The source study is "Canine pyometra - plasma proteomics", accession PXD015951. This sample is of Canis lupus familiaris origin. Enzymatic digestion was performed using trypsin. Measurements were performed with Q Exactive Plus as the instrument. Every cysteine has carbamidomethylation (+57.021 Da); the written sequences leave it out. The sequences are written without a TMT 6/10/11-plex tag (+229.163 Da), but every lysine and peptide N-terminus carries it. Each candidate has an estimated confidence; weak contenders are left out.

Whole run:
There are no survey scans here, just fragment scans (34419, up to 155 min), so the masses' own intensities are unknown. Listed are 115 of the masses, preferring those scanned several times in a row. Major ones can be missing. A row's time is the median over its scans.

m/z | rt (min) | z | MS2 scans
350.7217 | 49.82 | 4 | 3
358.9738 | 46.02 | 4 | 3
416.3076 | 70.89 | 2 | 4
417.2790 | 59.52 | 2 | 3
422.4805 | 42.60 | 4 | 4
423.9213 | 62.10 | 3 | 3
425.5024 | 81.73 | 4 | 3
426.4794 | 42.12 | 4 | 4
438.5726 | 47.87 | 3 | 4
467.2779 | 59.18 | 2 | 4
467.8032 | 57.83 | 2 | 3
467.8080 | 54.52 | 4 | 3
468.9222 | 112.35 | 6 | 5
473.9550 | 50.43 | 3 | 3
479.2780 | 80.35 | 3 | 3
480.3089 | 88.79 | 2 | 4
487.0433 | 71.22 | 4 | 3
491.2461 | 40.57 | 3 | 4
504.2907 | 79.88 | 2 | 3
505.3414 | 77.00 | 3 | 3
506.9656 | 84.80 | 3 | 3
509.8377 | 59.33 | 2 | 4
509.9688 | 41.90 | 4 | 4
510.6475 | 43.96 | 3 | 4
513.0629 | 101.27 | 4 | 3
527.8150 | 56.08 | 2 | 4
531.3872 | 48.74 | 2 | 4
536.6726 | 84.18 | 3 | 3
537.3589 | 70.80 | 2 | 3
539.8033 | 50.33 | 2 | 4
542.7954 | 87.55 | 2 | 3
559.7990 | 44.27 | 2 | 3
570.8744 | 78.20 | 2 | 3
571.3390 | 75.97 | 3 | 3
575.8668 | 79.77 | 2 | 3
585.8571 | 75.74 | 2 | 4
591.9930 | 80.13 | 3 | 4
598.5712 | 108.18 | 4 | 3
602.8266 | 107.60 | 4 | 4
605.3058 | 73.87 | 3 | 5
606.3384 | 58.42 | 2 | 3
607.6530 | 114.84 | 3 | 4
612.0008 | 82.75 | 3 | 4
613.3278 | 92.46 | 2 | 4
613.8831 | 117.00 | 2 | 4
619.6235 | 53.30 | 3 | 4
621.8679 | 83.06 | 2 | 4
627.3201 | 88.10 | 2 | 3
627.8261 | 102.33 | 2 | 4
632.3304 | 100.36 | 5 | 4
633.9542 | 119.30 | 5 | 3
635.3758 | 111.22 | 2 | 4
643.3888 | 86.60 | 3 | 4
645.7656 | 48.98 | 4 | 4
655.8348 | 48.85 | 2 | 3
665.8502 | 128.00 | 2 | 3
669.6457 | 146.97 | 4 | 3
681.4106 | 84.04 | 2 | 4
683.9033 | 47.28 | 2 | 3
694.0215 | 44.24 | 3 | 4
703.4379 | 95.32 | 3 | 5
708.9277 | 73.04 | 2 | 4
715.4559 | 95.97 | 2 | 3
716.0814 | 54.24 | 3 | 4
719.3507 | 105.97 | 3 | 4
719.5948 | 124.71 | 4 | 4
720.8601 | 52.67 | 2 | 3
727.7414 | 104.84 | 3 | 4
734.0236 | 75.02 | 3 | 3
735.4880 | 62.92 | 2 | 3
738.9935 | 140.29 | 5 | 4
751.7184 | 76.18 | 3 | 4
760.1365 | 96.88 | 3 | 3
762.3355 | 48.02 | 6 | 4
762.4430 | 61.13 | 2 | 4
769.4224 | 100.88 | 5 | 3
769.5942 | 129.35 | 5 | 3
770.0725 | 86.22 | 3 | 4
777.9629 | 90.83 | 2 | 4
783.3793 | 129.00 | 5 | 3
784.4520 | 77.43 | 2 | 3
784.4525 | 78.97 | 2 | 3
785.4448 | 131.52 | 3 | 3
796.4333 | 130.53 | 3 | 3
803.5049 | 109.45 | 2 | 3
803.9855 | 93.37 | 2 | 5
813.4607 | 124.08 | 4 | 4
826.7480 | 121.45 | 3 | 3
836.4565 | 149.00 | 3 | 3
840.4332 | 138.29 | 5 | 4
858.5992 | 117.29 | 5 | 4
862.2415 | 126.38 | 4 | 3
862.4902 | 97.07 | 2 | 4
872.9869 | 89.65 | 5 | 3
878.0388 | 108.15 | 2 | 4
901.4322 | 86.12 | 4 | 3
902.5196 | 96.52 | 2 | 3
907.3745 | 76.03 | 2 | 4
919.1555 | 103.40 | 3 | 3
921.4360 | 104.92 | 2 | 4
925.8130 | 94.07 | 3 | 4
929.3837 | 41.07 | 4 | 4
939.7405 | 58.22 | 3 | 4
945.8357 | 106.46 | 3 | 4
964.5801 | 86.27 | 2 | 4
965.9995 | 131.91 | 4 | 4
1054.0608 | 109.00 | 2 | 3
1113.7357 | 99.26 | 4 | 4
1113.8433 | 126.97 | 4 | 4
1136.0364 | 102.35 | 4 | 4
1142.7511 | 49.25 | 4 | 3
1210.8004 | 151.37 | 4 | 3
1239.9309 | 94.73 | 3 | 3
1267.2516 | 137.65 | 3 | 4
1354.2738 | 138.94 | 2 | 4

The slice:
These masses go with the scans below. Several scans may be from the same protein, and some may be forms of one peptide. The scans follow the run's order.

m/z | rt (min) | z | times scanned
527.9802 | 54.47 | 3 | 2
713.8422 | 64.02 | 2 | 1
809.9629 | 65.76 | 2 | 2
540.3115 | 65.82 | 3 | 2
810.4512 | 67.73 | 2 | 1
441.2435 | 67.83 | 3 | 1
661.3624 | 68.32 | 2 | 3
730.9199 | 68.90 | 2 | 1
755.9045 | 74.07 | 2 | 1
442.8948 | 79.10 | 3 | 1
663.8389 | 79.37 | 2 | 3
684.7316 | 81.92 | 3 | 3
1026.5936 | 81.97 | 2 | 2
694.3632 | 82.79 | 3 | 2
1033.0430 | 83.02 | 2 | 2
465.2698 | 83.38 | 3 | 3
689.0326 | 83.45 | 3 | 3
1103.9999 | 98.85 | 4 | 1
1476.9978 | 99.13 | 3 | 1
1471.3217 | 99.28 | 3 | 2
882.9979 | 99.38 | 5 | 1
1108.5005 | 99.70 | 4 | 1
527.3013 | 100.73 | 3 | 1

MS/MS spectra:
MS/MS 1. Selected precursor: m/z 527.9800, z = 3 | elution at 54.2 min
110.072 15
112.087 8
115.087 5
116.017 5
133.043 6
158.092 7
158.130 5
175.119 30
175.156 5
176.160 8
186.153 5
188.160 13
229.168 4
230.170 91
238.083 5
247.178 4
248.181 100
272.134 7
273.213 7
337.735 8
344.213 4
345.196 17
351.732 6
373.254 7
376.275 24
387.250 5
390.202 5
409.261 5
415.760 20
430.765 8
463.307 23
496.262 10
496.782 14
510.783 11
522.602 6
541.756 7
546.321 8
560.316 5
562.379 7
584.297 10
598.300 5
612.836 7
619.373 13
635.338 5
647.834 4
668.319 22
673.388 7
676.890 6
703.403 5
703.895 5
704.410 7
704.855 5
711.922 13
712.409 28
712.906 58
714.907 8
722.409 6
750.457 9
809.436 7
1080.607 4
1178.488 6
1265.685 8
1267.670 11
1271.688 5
Call: DKASCVSK
How sure: high
Protein: Serotransferrin (INHCA, A0A8C0TKF4)
Matched peaks: 133.04 (C(cam) immonium); 230.17 (intact tag); 345.20 (b1); 351.73 (b2 2+); 376.28 (y1); 387.25 (b3 2+); 430.77 (b4 2+); 463.31 (y2); 510.78 (b5 2+); 560.32 (b6 2+); 562.38 (y3); 619.37 (y7 2+); 722.41 (y4); 809.44 (y5)

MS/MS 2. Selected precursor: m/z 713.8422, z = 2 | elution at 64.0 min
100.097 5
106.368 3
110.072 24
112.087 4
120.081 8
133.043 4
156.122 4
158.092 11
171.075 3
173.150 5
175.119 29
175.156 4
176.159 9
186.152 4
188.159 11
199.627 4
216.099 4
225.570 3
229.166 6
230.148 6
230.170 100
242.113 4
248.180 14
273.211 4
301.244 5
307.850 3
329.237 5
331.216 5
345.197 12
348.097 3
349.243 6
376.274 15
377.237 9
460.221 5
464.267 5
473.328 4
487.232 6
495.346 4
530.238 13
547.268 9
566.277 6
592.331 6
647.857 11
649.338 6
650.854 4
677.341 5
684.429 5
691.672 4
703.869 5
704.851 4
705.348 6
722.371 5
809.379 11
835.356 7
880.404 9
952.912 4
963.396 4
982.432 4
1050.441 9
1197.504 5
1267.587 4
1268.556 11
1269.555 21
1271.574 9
Call: FSQGCAPGSMR
How sure: high
Protein: Serotransferrin (INHCA, A0A8C0TKF4)
Matched peaks: 112.09 (R-NH3 immonium); 120.08 (F immonium); 133.04 (C(cam) immonium); 158.09 (y1-NH3); 175.12 (y1); 230.17 (intact tag); 242.11 (int PGS); 349.24 (a1); 377.24 (b1); 464.27 (b2); 530.24 (y5-NH3); 547.27 (y5); 592.33 (b3); 649.34 (b4); 809.38 (b5); 835.36 (y8); 880.40 (b6); 963.40 (y9); 1050.44 (y10)

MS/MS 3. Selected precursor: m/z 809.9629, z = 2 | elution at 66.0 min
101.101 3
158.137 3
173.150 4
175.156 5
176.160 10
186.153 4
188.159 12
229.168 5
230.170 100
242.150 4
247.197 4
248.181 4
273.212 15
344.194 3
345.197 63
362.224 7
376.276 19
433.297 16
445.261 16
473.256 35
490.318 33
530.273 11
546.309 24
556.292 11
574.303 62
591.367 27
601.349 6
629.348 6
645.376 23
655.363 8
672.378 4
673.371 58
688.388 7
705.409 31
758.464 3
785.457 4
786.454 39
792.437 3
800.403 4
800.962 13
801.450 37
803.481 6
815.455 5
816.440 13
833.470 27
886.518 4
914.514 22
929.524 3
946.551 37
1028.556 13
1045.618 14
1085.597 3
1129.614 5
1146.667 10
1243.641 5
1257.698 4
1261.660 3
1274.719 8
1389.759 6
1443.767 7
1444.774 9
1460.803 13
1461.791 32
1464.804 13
Call: DQTVLQNTGGK
How sure: high
Protein: Serotransferrin (INHCA, A0A8C0TKF4)
Matched peaks: 230.17 (intact tag); 242.15 (int LQ); 345.20 (b1); 376.28 (y1); 433.30 (y2); 445.26 (a2); 473.26 (b2); 490.32 (y3); 546.31 (a3); 556.29 (b3-H2O); 574.30 (b3); 591.37 (y4); 629.35 (y10-NH3 2+); 645.38 (a4); 655.36 (b4-H2O); 673.37 (b4); 688.39 (y5-NH3); 705.41 (y5); 758.46 (a5); 786.45 (b5); 800.96 (parent-H2O 2+); 801.45 (parent-NH3 2+); 815.46 (y6-H2O); 816.44 (y6-NH3); 833.47 (y6); 886.52 (a6); 914.51 (b6); 929.52 (y7-NH3); 946.55 (y7); 1028.56 (b7); 1045.62 (y8); 1129.61 (b8); 1146.67 (y9); 1243.64 (b10); 1257.70 (y10-NH3); 1274.72 (y10)

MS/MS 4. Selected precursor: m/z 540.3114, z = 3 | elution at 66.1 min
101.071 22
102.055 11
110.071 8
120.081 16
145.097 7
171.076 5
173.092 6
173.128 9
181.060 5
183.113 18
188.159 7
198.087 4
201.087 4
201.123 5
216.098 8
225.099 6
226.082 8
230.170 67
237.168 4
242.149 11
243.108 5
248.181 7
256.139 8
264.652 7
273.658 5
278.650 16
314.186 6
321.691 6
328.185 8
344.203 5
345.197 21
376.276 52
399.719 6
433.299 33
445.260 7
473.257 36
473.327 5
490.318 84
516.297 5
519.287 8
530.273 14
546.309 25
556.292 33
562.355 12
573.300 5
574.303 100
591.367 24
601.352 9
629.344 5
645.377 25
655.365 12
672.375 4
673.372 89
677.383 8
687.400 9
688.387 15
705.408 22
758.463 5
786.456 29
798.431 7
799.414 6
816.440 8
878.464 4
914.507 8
The same neutral mass as scan 3, at another charge and at about the same time. Recurring here: that scan's b4, b5, b6, y1, y2, y3, y4 and y5.
Call: DQTVLQNTGGK
How sure: high
Protein: Serotransferrin (INHCA, A0A8C0TKF4)
Matched peaks: 101.07 (Q immonium); 173.13 (int TV-CO); 183.11 (int TV-H2O); 198.09 (int NT-H2O); 201.12 (int TV); 216.10 (int NT); 230.17 (intact tag); 242.15 (int LQ); 243.11 (int QN); 344.20 (y5-H2O 2+); 345.20 (b1); 376.28 (y1); 433.30 (y2); 445.26 (a2); 473.26 (b2); 490.32 (y3); 546.31 (a3); 556.29 (b3-H2O); 574.30 (b3); 591.37 (y4); 645.38 (a4); 655.37 (b4-H2O); 673.37 (b4); 687.40 (y5-H2O); 688.39 (y5-NH3); 705.41 (y5); 758.46 (a5); 786.46 (b5); 816.44 (y6-NH3); 914.51 (b6)

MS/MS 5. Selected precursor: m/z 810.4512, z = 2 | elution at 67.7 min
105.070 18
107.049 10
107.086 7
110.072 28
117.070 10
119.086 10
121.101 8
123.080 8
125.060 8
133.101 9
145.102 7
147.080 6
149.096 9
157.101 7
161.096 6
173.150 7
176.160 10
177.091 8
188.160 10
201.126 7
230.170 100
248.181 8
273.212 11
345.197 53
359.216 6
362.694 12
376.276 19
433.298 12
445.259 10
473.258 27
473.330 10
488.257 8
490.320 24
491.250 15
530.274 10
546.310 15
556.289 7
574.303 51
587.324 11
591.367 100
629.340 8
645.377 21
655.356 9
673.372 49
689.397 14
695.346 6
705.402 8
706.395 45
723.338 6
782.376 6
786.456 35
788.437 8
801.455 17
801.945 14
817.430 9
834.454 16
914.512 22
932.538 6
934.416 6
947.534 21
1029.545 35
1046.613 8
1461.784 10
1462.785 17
Relative to scan 4, the neutral mass is about 0.98 Da heavier. Recurring here: scan 4's b3, b4, b5, b6, y1, y2, y3 and y4. Moved by the same mass: that scan's y5 to 706.40.
Call: DQTVLQN[Deamidated]TGGK
How sure: high
Protein: Serotransferrin (INHCA, A0A8C0TKF4)
Matched peaks: 230.17 (intact tag); 345.20 (b1); 376.28 (y1); 433.30 (y2); 445.26 (a2); 473.26 (b2); 490.32 (y3); 546.31 (a3); 556.29 (b3-H2O); 574.30 (b3); 591.37 (y4); 645.38 (a4); 655.36 (b4-H2O); 673.37 (b4); 706.40 (y5); 786.46 (b5); 801.46 (parent-H2O 2+); 801.95 (parent-NH3 2+); 817.43 (y6-NH3); 834.45 (y6); 914.51 (b6); 947.53 (y7); 1029.55 (b7); 1046.61 (y8)

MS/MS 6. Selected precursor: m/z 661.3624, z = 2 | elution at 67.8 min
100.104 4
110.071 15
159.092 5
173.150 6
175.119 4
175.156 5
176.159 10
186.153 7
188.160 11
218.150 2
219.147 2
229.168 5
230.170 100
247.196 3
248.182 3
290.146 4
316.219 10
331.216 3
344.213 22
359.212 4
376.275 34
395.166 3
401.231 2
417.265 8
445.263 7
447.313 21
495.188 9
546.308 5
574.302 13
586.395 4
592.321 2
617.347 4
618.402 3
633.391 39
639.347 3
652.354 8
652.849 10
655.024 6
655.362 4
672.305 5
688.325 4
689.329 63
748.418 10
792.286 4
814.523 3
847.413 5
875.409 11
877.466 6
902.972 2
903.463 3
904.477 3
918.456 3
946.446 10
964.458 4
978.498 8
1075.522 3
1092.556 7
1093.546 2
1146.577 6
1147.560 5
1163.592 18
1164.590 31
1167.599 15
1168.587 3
Call: NTEDWAK
How sure: high
Protein: Serotransferrin (INHCA, A0A8C0TKF4)
Matched peaks: 159.09 (W immonium); 230.17 (intact tag); 316.22 (a1); 344.21 (b1); 376.28 (y1); 417.27 (a2); 445.26 (b2); 447.31 (y2); 546.31 (a3); 574.30 (b3); 633.39 (y3); 652.35 (parent-H2O 2+); 652.85 (parent-NH3 2+); 672.31 (b4-NH3); 689.33 (b4); 748.42 (y4); 847.41 (a5); 875.41 (b5); 877.47 (y5); 918.46 (a6); 946.45 (b6)

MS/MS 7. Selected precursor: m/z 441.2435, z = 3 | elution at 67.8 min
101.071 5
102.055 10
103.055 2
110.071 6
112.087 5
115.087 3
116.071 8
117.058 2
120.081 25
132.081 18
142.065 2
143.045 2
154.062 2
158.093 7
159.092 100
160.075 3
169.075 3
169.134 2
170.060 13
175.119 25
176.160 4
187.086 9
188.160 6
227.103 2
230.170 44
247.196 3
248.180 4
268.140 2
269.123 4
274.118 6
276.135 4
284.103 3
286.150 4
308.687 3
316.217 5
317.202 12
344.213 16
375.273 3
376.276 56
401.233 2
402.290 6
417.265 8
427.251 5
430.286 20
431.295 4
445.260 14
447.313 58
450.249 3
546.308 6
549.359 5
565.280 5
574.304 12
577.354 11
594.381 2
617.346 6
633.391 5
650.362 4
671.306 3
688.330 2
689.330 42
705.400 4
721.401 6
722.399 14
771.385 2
The same neutral mass as scan 6, in a different charge state and at about the same time. The peaks in common include that scan's b1, b2, b3, b4, y1, y2 and y3.
Call: NTEDWAK
How sure: high
Protein: Serotransferrin (INHCA, A0A8C0TKF4)
Matched peaks: 102.06 (E immonium); 159.09 (W immonium); 230.17 (intact tag); 308.69 (y3-NH3 2+); 316.22 (a1); 317.20 (y3 2+); 344.21 (b1); 376.28 (y1); 417.27 (a2); 427.25 (b2-H2O); 430.29 (y2-NH3); 445.26 (b2); 447.31 (y2); 546.31 (a3); 574.30 (b3); 633.39 (y3); 689.33 (b4)

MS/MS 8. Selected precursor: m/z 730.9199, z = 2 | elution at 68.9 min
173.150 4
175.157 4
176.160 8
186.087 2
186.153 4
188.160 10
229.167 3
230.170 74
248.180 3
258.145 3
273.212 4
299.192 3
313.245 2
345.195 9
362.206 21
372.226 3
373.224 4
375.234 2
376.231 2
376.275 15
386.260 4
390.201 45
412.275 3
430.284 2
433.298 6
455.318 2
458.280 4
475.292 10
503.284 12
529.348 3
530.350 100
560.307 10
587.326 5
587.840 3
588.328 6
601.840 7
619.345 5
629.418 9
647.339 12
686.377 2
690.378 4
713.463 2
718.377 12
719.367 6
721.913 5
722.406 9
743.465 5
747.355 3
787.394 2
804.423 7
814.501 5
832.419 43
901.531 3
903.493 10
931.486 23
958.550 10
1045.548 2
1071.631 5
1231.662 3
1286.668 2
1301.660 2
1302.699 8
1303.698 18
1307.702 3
Call: CIGSANVPGK
How sure: high
Protein: Serotransferrin (INHCA, A0A8C0TKF4)
Matched peaks: 186.09 (int AN); 230.17 (intact tag); 258.15 (int IGS); 362.21 (a1); 376.28 (y1); 390.20 (b1); 433.30 (y2); 475.29 (a2); 503.28 (b2); 530.35 (y3); 560.31 (b3); 619.35 (a4); 629.42 (y4); 647.34 (b4); 690.38 (a5); 718.38 (b5); 721.91 (parent-H2O 2+); 722.41 (parent-NH3 2+); 743.47 (y5); 804.42 (a6); 814.50 (y6); 832.42 (b6); 901.53 (y7); 903.49 (a7); 931.49 (b7); 958.55 (y8); 1071.63 (y9)

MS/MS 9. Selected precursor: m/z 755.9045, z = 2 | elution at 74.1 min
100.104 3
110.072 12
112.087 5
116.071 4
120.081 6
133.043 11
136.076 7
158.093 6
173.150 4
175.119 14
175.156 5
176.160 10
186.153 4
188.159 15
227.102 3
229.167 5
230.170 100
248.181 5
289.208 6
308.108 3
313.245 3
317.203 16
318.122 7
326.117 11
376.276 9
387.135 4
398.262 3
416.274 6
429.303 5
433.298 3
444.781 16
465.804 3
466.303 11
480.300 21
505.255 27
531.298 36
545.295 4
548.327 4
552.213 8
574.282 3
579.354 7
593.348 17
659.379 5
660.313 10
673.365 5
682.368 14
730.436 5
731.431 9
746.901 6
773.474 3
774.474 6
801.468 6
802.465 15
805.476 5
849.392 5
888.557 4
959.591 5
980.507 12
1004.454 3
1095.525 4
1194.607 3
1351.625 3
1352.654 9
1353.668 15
Call: SVDKAPECF
How sure: high
Protein: Serotransferrin (INHCA, A0A8C0TKF4)
Matched peaks: 120.08 (F immonium); 133.04 (C(cam) immonium); 230.17 (intact tag); 289.21 (a1); 308.11 (y2-H2O); 317.20 (b1); 326.12 (y2); 387.14 (int PEC); 398.26 (b2-H2O); 416.27 (b2); 444.78 (b4 2+); 480.30 (b5 2+); 531.30 (b3); 552.21 (y4); 593.35 (b7 2+); 673.37 (b8 2+); 746.90 (parent-H2O 2+); 888.56 (b4); 959.59 (b5); 980.51 (y6); 1095.53 (y7); 1194.61 (y8)

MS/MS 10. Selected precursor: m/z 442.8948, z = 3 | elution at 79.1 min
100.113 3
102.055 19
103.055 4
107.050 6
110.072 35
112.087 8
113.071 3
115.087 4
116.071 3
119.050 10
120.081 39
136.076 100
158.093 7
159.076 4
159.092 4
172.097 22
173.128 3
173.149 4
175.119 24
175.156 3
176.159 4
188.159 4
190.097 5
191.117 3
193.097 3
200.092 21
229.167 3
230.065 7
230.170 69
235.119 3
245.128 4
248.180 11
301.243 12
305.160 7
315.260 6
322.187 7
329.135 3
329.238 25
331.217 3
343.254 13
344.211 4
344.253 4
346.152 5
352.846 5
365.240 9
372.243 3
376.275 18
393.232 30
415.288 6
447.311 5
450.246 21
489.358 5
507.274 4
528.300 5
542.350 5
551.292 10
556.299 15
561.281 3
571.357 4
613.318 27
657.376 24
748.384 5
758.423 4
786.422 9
Call: YYGYTGAFR
How sure: high
Protein: Serotransferrin (INHCA, A0A8C0TKF4)
Matched peaks: 112.09 (R-NH3 immonium); 120.08 (F immonium); 136.08 (Y immonium); 158.09 (y1-NH3); 159.08 (int TG); 175.12 (y1); 230.17 (intact tag); 305.16 (y2-NH3); 322.19 (y2); 365.24 (a1); 393.23 (b1); 450.25 (y4); 528.30 (a2); 551.29 (y5); 556.30 (b2); 613.32 (b3)

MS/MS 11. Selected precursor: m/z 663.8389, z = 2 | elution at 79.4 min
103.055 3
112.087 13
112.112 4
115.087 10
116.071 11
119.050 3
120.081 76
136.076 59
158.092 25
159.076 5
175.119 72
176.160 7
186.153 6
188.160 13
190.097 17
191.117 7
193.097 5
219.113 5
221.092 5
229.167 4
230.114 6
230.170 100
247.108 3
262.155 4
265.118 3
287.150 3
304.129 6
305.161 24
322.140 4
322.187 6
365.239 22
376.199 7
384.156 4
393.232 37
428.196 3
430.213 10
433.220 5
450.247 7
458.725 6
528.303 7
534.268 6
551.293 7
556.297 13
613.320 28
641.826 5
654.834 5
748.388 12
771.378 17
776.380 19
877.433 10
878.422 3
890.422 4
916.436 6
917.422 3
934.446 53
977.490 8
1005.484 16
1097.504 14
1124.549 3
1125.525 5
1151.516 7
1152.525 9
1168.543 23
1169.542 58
The same neutral mass as scan 10, in a different charge state and at about the same time. Shared peaks include scan 10's b1, b2, b3, y1, y2, y4 and y5.
Call: YYGYTGAFR
How sure: high
Protein: Serotransferrin (INHCA, A0A8C0TKF4)
Matched peaks: 112.09 (R-NH3 immonium); 120.08 (F immonium); 136.08 (Y immonium); 158.09 (y1-NH3); 159.08 (int TG); 175.12 (y1); 191.12 (int AF-CO); 193.10 (int YG-CO); 219.11 (int AF); 221.09 (int YG); 230.11 (int TGA); 230.17 (intact tag); 247.11 (int YT-H2O); 265.12 (int YT); 304.13 (int GYT-H2O); 305.16 (y2-NH3); 322.14 (int GYT); 322.19 (y2); 365.24 (a1); 376.20 (y3-NH3); 384.16 (int YGY); 393.23 (b1); 433.22 (y4-NH3); 450.25 (y4); 458.73 (y8-H2O 2+); 528.30 (a2); 534.27 (y5-NH3); 551.29 (y5); 556.30 (b2); 613.32 (b3); 654.83 (parent-H2O 2+); 748.39 (a4); 771.38 (y7); 776.38 (b4); 877.43 (b5); 916.44 (b6-H2O); 917.42 (y8-NH3); 934.45 (b6); 977.49 (a7); 1005.48 (b7)

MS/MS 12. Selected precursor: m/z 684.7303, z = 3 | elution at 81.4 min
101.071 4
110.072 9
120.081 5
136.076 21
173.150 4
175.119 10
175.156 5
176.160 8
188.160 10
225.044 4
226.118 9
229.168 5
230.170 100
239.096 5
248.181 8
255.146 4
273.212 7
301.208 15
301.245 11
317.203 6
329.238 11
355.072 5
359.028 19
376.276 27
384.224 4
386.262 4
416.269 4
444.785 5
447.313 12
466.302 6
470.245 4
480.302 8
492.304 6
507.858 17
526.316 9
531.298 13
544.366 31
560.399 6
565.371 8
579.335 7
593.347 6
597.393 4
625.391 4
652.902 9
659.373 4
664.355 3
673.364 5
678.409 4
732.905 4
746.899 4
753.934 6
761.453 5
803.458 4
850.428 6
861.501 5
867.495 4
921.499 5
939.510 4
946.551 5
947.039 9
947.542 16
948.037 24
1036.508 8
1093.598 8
Compared with scan 9, the neutral mass is about 541.37 Da heavier. The peaks in common include that scan's b1, b2, b3, b4 2+, b5 2+, b7 2+ and b8 2+. Shifted by that mass: that scan's y2 to 867.50 (y5 here), y4 to 1093.60 (y7 here).
Call: SVDKAPECFLAK
How sure: high
Protein: Serotransferrin (INHCA, A0A8C0TKF4)
Matched peaks: 120.08 (F immonium); 230.17 (intact tag); 317.20 (b1); 376.28 (y1); 416.27 (b2); 444.79 (b4 2+); 447.31 (y2); 480.30 (b5 2+); 531.30 (b3); 560.40 (y3); 579.34 (y11 3+); 593.35 (b7 2+); 664.36 (b8-H2O 2+); 673.36 (b8 2+); 746.90 (b9 2+); 761.45 (y9 2+); 867.50 (y5); 1093.60 (y7)

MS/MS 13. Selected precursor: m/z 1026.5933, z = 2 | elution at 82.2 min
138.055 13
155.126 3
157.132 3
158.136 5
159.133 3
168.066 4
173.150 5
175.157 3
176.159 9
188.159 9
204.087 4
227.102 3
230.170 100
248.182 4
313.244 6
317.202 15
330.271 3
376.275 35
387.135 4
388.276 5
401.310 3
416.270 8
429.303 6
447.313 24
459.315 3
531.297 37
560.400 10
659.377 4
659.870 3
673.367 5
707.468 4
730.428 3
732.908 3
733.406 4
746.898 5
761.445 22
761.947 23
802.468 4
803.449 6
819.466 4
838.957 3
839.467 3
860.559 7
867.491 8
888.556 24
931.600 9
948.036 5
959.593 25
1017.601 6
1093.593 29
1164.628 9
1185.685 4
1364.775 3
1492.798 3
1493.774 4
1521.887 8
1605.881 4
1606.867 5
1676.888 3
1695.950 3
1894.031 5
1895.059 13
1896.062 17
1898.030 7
Same neutral mass as scan 12, at another charge. The peaks in common include scan 12's b8 2+, b9 2+, y1, y2, y3, y5, y7 and y9 2+.
Call: SVDKAPECFLAK
How sure: high
Protein: Serotransferrin (INHCA, A0A8C0TKF4)
Matched peaks: 227.10 (int PE); 230.17 (intact tag); 317.20 (b1); 376.28 (y1); 387.14 (int PEC); 388.28 (a2); 416.27 (b2); 429.30 (y2-H2O); 447.31 (y2); 531.30 (b3); 560.40 (y3); 673.37 (b8 2+); 707.47 (y4); 746.90 (b9 2+); 761.45 (y9 2+); 761.95 (y9 2+ 13C); 803.45 (b10 2+); 838.96 (b11 2+); 860.56 (a4); 867.49 (y5); 888.56 (b4); 931.60 (a5); 959.59 (b5); 1093.59 (y7); 1164.63 (y8); 1185.69 (b7); 1492.80 (b9); 1521.89 (y9); 1605.88 (b10); 1676.89 (b11)

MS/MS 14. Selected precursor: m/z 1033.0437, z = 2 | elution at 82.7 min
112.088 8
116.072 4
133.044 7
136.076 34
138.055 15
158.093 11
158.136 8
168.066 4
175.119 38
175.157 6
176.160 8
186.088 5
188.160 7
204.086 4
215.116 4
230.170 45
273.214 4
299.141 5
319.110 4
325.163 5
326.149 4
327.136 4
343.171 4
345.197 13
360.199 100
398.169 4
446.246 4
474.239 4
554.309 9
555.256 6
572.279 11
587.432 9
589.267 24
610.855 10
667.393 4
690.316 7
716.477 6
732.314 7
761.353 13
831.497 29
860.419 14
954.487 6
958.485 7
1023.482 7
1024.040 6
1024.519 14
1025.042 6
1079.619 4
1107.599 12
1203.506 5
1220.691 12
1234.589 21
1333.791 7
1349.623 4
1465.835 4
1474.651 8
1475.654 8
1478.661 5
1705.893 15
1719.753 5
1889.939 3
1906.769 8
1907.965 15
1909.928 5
Call: KEDFELLCPDGQR
How sure: high
Protein: Serotransferrin (INHCA, A0A8C0TKF4)
Matched peaks: 112.09 (R-NH3 immonium); 133.04 (C(cam) immonium); 158.09 (y1-NH3); 175.12 (y1); 186.09 (int GQ); 230.17 (intact tag); 343.17 (y3-NH3); 360.20 (y3); 398.17 (int PDGQ); 555.26 (y5-NH3); 572.28 (y5); 587.43 (b1); 610.86 (b6 2+); 667.39 (b7 2+); 716.48 (b2); 732.31 (y6); 831.50 (b3); 958.49 (y8); 1024.04 (parent-H2O 2+); 1024.52 (parent-NH3 2+); 1079.62 (a5); 1107.60 (b5); 1220.69 (b6); 1234.59 (y10); 1333.79 (b7); 1349.62 (y11); 1478.66 (y12); 1705.89 (b10)

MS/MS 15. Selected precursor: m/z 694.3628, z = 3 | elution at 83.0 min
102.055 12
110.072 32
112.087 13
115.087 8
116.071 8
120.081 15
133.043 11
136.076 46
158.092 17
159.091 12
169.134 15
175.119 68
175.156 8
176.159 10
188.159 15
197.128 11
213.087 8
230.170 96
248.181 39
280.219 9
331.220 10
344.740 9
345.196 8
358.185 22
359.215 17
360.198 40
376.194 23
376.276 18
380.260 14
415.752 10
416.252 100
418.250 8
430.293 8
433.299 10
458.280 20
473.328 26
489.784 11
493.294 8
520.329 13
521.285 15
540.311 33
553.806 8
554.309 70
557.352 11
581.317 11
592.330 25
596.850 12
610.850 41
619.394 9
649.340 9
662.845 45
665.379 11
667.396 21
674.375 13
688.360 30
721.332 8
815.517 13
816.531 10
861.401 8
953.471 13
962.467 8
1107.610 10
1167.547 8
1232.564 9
Compared with scan 14, the neutral mass is about 15.99 Da heavier. Shared peaks include scan 14's b5, b6 2+, b7 2+, y1 and y3.
Call: KEDFELLCP[Oxidation]DGQR
How sure: medium
Protein: Serotransferrin (INHCA, A0A8C0TKF4), if the peptide is right
Matched peaks: 102.06 (E immonium); 112.09 (R-NH3 immonium); 120.08 (F immonium); 133.04 (C(cam) immonium); 158.09 (y1-NH3); 175.12 (y1); 230.17 (intact tag); 360.20 (y3); 416.25 (b3 2+); 489.78 (b4 2+); 554.31 (b5 2+); 610.85 (b6 2+); 667.40 (b7 2+); 688.36 (parent-H2O 3+); 1107.61 (b5); 1232.56 (y10-H2O)

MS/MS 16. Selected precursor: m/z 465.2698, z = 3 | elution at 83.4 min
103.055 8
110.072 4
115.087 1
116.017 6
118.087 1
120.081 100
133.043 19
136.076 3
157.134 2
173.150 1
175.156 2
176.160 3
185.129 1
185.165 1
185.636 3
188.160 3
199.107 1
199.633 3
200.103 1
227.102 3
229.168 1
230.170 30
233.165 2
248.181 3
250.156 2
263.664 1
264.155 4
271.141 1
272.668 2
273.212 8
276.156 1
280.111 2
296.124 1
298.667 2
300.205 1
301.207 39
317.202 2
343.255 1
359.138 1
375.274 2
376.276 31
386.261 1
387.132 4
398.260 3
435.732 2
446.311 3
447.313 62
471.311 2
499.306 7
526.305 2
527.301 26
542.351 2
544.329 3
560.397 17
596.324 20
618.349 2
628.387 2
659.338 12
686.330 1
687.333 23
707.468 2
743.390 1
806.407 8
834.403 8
Compared with scan 12, this peptide measures about 658.38 Da lighter. The peaks in common include that scan's y1, y2 and y3.
Call: APECFLAK
How sure: high
Protein: Serotransferrin (INHCA, A0A8C0TKF4)
Matched peaks: 120.08 (F immonium); 133.04 (C(cam) immonium); 157.13 (int LA-CO); 185.13 (int LA); 199.11 (int PE-CO); 227.10 (int PE); 230.17 (intact tag); 273.21 (a1); 301.21 (b1); 376.28 (y1); 387.13 (int PEC); 398.26 (b2); 447.31 (y2); 499.31 (a3); 527.30 (b3); 560.40 (y3); 659.34 (a4); 687.33 (b4); 707.47 (y4); 806.41 (a5); 834.40 (b5)

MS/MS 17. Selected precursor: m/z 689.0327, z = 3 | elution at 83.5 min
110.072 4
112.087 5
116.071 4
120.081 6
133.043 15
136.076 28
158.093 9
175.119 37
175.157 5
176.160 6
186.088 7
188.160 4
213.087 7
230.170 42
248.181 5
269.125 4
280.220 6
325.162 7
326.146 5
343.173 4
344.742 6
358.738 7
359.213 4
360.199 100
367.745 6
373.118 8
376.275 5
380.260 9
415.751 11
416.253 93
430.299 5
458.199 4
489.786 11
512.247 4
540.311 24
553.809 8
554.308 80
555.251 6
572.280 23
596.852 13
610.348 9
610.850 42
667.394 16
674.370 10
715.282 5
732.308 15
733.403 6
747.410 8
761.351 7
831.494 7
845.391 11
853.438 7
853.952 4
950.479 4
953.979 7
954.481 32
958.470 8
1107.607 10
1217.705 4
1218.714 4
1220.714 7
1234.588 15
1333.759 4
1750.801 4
The same neutral mass as scan 14, at another charge. Recurring here: that scan's b6 2+, b7 2+, y1, y3, y5, y6, y8 and y10.
Call: KEDFELLCPDGQR
How sure: high
Protein: Serotransferrin (INHCA, A0A8C0TKF4)
Matched peaks: 112.09 (R-NH3 immonium); 120.08 (F immonium); 133.04 (C(cam) immonium); 158.09 (y1-NH3); 175.12 (y1); 186.09 (int GQ); 213.09 (int PD); 230.17 (intact tag); 343.17 (y3-NH3); 358.74 (b2 2+); 360.20 (y3); 373.12 (int CPD); 416.25 (b3 2+); 458.20 (y4-NH3); 489.79 (b4 2+); 554.31 (b5 2+); 555.25 (y5-NH3); 572.28 (y5); 610.85 (b6 2+); 667.39 (b7 2+); 715.28 (y6-NH3); 732.31 (y6); 747.41 (b8 2+); 831.49 (b3); 845.39 (y7); 853.44 (b10 2+); 958.47 (y8); 1107.61 (b5); 1234.59 (y10)

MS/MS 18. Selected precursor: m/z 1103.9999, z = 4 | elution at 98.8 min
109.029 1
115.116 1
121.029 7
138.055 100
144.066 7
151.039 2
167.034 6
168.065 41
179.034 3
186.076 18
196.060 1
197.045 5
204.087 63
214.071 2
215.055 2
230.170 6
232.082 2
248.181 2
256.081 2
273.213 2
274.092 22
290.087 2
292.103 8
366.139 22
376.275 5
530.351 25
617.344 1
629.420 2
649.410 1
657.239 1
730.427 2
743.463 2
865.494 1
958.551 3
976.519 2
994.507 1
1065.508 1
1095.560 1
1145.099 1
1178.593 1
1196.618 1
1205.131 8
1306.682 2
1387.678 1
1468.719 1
Call: N[Glycan:HexNAc4Hex5NeuAc2]SSLCALCIGSANVPGK picked at isotope +2
How sure: fairly high
Protein: Serotransferrin (INHCA, A0A8C0TKF4)
Matched peaks: 138.06 (ox HexNAc fragment); 144.07 (ox HexNAc fragment); 168.07 (ox HexNAc-2H2O); 186.08 (ox HexNAc-H2O); 204.09 (ox HexNAc); 230.17 (intact tag); 274.09 (ox NeuAc-H2O); 292.10 (ox NeuAc); 366.14 (ox HexHexNAc); 376.28 (y1); 530.35 (y3); 629.42 (y4); 657.24 (ox HexHexNAcNeuAc); 743.46 (y5); 958.55 (y8); 1205.13 (Y1 2+); 1306.68 (Y2 2+); 1468.72 (Y4 2+)

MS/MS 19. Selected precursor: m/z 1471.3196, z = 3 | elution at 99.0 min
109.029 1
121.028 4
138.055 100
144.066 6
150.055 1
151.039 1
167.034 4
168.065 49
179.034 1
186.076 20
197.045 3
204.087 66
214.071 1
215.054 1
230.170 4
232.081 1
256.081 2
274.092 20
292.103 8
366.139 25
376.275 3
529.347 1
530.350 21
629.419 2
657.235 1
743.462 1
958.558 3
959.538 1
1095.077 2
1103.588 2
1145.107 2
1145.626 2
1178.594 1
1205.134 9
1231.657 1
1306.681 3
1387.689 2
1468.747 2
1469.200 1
Call: N[Glycan:HexNAc4Hex5NeuAc2]SSLCALCIGSANVPGK picked at isotope +1
How sure: fairly high
Protein: Serotransferrin (INHCA, A0A8C0TKF4)
Matched peaks: 138.06 (ox HexNAc fragment); 144.07 (ox HexNAc fragment); 168.07 (ox HexNAc-2H2O); 186.08 (ox HexNAc-H2O); 204.09 (ox HexNAc); 230.17 (intact tag); 274.09 (ox NeuAc-H2O); 292.10 (ox NeuAc); 366.14 (ox HexHexNAc); 376.28 (y1); 530.35 (y3); 629.42 (y4); 657.24 (ox HexHexNAcNeuAc); 743.46 (y5); 958.56 (y8); 1103.59 (Y0 2+); 1205.13 (Y1 2+); 1231.66 (y10); 1387.69 (Y3 2+)

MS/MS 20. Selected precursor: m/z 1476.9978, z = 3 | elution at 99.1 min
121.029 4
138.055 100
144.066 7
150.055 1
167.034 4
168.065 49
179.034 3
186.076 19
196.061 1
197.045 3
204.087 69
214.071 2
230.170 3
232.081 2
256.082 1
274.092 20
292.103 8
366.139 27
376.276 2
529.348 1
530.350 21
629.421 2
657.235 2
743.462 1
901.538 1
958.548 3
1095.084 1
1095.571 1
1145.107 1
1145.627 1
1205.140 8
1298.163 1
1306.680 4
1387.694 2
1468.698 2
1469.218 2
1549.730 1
Call: NSSLCALCIGSANVPGK, glycosylated (about 2223 Da of glycan, composition uncertain)
How sure: fairly high
Protein: Serotransferrin (INHCA, A0A8C0TKF4)
Matched peaks: 138.06 (ox HexNAc fragment); 144.07 (ox HexNAc fragment); 168.07 (ox HexNAc-2H2O); 186.08 (ox HexNAc-H2O); 204.09 (ox HexNAc); 230.17 (intact tag); 366.14 (ox HexHexNAc); 376.28 (y1); 530.35 (y3); 629.42 (y4); 743.46 (y5); 901.54 (y7); 958.55 (y8); 1205.14 (Y1 2+); 1306.68 (Y2 2+); 1387.69 (Y3 2+); 1549.73 (Y5 2+)

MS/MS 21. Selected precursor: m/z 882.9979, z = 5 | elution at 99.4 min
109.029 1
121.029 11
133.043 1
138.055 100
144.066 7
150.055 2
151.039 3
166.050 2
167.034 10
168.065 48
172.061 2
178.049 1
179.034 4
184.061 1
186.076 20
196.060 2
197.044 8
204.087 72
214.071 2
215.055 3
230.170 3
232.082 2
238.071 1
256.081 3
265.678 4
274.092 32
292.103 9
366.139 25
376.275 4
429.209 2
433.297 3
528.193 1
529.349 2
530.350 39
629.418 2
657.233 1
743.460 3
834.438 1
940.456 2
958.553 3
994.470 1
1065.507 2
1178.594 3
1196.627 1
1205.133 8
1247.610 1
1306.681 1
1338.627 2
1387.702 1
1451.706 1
Call: N[Glycan:HexNAc4Hex5NeuAc2]SSLCALCIGSANVPGK
How sure: fairly high
Protein: Serotransferrin (INHCA, A0A8C0TKF4)
Matched peaks: 133.04 (C(cam) immonium); 138.06 (ox HexNAc fragment); 144.07 (ox HexNAc fragment); 168.07 (ox HexNAc-2H2O); 186.08 (ox HexNAc-H2O); 204.09 (ox HexNAc); 230.17 (intact tag); 265.68 (y3 2+); 274.09 (ox NeuAc-H2O); 292.10 (ox NeuAc); 366.14 (ox HexHexNAc); 376.28 (y1); 433.30 (y2); 528.19 (ox Hex2HexNAc); 530.35 (y3); 629.42 (y4); 657.23 (ox HexHexNAcNeuAc); 743.46 (y5); 958.55 (y8); 1205.13 (Y1 2+); 1387.70 (Y3 2+)

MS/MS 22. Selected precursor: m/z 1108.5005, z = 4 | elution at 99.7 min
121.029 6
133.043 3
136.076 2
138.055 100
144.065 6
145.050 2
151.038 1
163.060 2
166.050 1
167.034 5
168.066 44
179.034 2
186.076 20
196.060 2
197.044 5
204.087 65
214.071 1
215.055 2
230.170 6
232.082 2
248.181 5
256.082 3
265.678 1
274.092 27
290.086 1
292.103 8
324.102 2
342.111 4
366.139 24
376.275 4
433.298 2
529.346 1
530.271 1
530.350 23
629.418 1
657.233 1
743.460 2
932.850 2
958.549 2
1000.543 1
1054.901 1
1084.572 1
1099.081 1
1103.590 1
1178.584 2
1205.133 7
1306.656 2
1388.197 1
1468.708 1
Call: NSSLCALCIGSANVPGK, glycosylated (about 2223 Da of glycan, composition uncertain), taking the precursor as the M+2 isotope peak
How sure: fairly high
Protein: Serotransferrin (INHCA, A0A8C0TKF4)
Matched peaks: 133.04 (C(cam) immonium); 138.06 (ox HexNAc fragment); 144.07 (ox HexNAc fragment); 168.07 (ox HexNAc-2H2O); 186.08 (ox HexNAc-H2O); 204.09 (ox HexNAc); 230.17 (intact tag); 265.68 (y3 2+); 366.14 (ox HexHexNAc); 376.28 (y1); 433.30 (y2); 530.35 (y3); 629.42 (y4); 743.46 (y5); 958.55 (y8); 1103.59 (Y0 2+); 1205.13 (Y1 2+); 1306.66 (Y2 2+); 1468.71 (Y4 2+)

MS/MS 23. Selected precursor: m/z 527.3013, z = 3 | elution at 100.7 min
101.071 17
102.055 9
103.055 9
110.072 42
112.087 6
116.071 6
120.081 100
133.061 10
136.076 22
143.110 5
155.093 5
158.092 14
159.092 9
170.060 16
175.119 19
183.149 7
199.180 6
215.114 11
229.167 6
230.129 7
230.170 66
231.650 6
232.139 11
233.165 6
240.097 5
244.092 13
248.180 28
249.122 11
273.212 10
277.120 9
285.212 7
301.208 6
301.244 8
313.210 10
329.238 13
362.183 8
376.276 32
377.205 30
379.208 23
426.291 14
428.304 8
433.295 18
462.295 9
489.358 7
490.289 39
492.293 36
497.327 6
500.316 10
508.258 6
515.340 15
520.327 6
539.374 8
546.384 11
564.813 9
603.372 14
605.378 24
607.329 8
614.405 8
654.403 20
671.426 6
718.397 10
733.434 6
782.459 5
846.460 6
Call: M[Oxidation]LLDQQLLFGR picked at isotope +1
How sure: high
Protein: Serotransferrin (INHCA, A0A8C0TKF4)
Matched peaks: 101.07 (Q immonium); 112.09 (R-NH3 immonium); 120.08 (F immonium); 158.09 (y1-NH3); 175.12 (y1); 215.11 (y2-NH3); 230.17 (intact tag); 232.14 (y2); 362.18 (y3-NH3); 377.21 (b1); 379.21 (y3); 426.29 (b2-CH4SO); 462.30 (a2); 490.29 (b2); 492.29 (y4); 539.37 (b3-CH4SO); 603.37 (b3); 605.38 (y5); 654.40 (b4-CH4SO); 718.40 (b4); 733.43 (y6); 782.46 (b5-CH4SO); 846.46 (b5)

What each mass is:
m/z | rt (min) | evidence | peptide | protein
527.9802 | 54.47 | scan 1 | DKASCVSK | INHCA
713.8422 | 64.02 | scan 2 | FSQGCAPGSMR | INHCA
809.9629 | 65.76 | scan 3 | DQTVLQNTGGK | INHCA
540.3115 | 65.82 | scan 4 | DQTVLQNTGGK | INHCA
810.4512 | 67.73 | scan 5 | DQTVLQN[Deamidated]TGGK | INHCA
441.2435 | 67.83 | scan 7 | NTEDWAK | INHCA
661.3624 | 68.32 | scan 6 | NTEDWAK | INHCA
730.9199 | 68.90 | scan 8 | CIGSANVPGK | INHCA
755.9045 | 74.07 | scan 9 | SVDKAPECF | INHCA
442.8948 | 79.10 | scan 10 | YYGYTGAFR | INHCA
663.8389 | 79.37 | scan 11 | YYGYTGAFR | INHCA
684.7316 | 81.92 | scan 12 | SVDKAPECFLAK | INHCA
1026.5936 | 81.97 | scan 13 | SVDKAPECFLAK | INHCA
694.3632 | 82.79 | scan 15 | KEDFELLCP[Oxidation]DGQR (uncertain) | INHCA, if the peptide is right
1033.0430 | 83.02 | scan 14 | KEDFELLCPDGQR | INHCA
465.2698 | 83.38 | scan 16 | APECFLAK | INHCA
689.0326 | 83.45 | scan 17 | KEDFELLCPDGQR | INHCA
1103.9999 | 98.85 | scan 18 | N[Glycan:HexNAc4Hex5NeuAc2]SSLCALCIGSANVPGK picked at isotope +2 | INHCA
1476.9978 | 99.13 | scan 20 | NSSLCALCIGSANVPGK plus an N-glycan near 2223 Da; its composition is open | INHCA
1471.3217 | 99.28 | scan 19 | N[Glycan:HexNAc4Hex5NeuAc2]SSLCALCIGSANVPGK picked at isotope +1 | INHCA
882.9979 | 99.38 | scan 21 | N[Glycan:HexNAc4Hex5NeuAc2]SSLCALCIGSANVPGK | INHCA
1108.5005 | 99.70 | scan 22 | NSSLCALCIGSANVPGK plus an N-glycan near 2223 Da; its composition is open, taking the precursor as the M+2 isotope peak | INHCA
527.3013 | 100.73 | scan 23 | M[Oxidation]LLDQQLLFGR picked at isotope +1 | INHCA

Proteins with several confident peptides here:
- Scans 1, 2, 3, 4, 5, 6, 7, 8, 9, 10, 11, 12, 13, 14, 16, 17, 18, 19, 20, 21, 22 and 23: 12 peptides of Serotransferrin (INHCA, A0A8C0TKF4). These scans cover residues 554-581, 591-599, 612-629, 633-645, 647-658 and 669-687 of its 756 residues. Scan 15 may belong here too.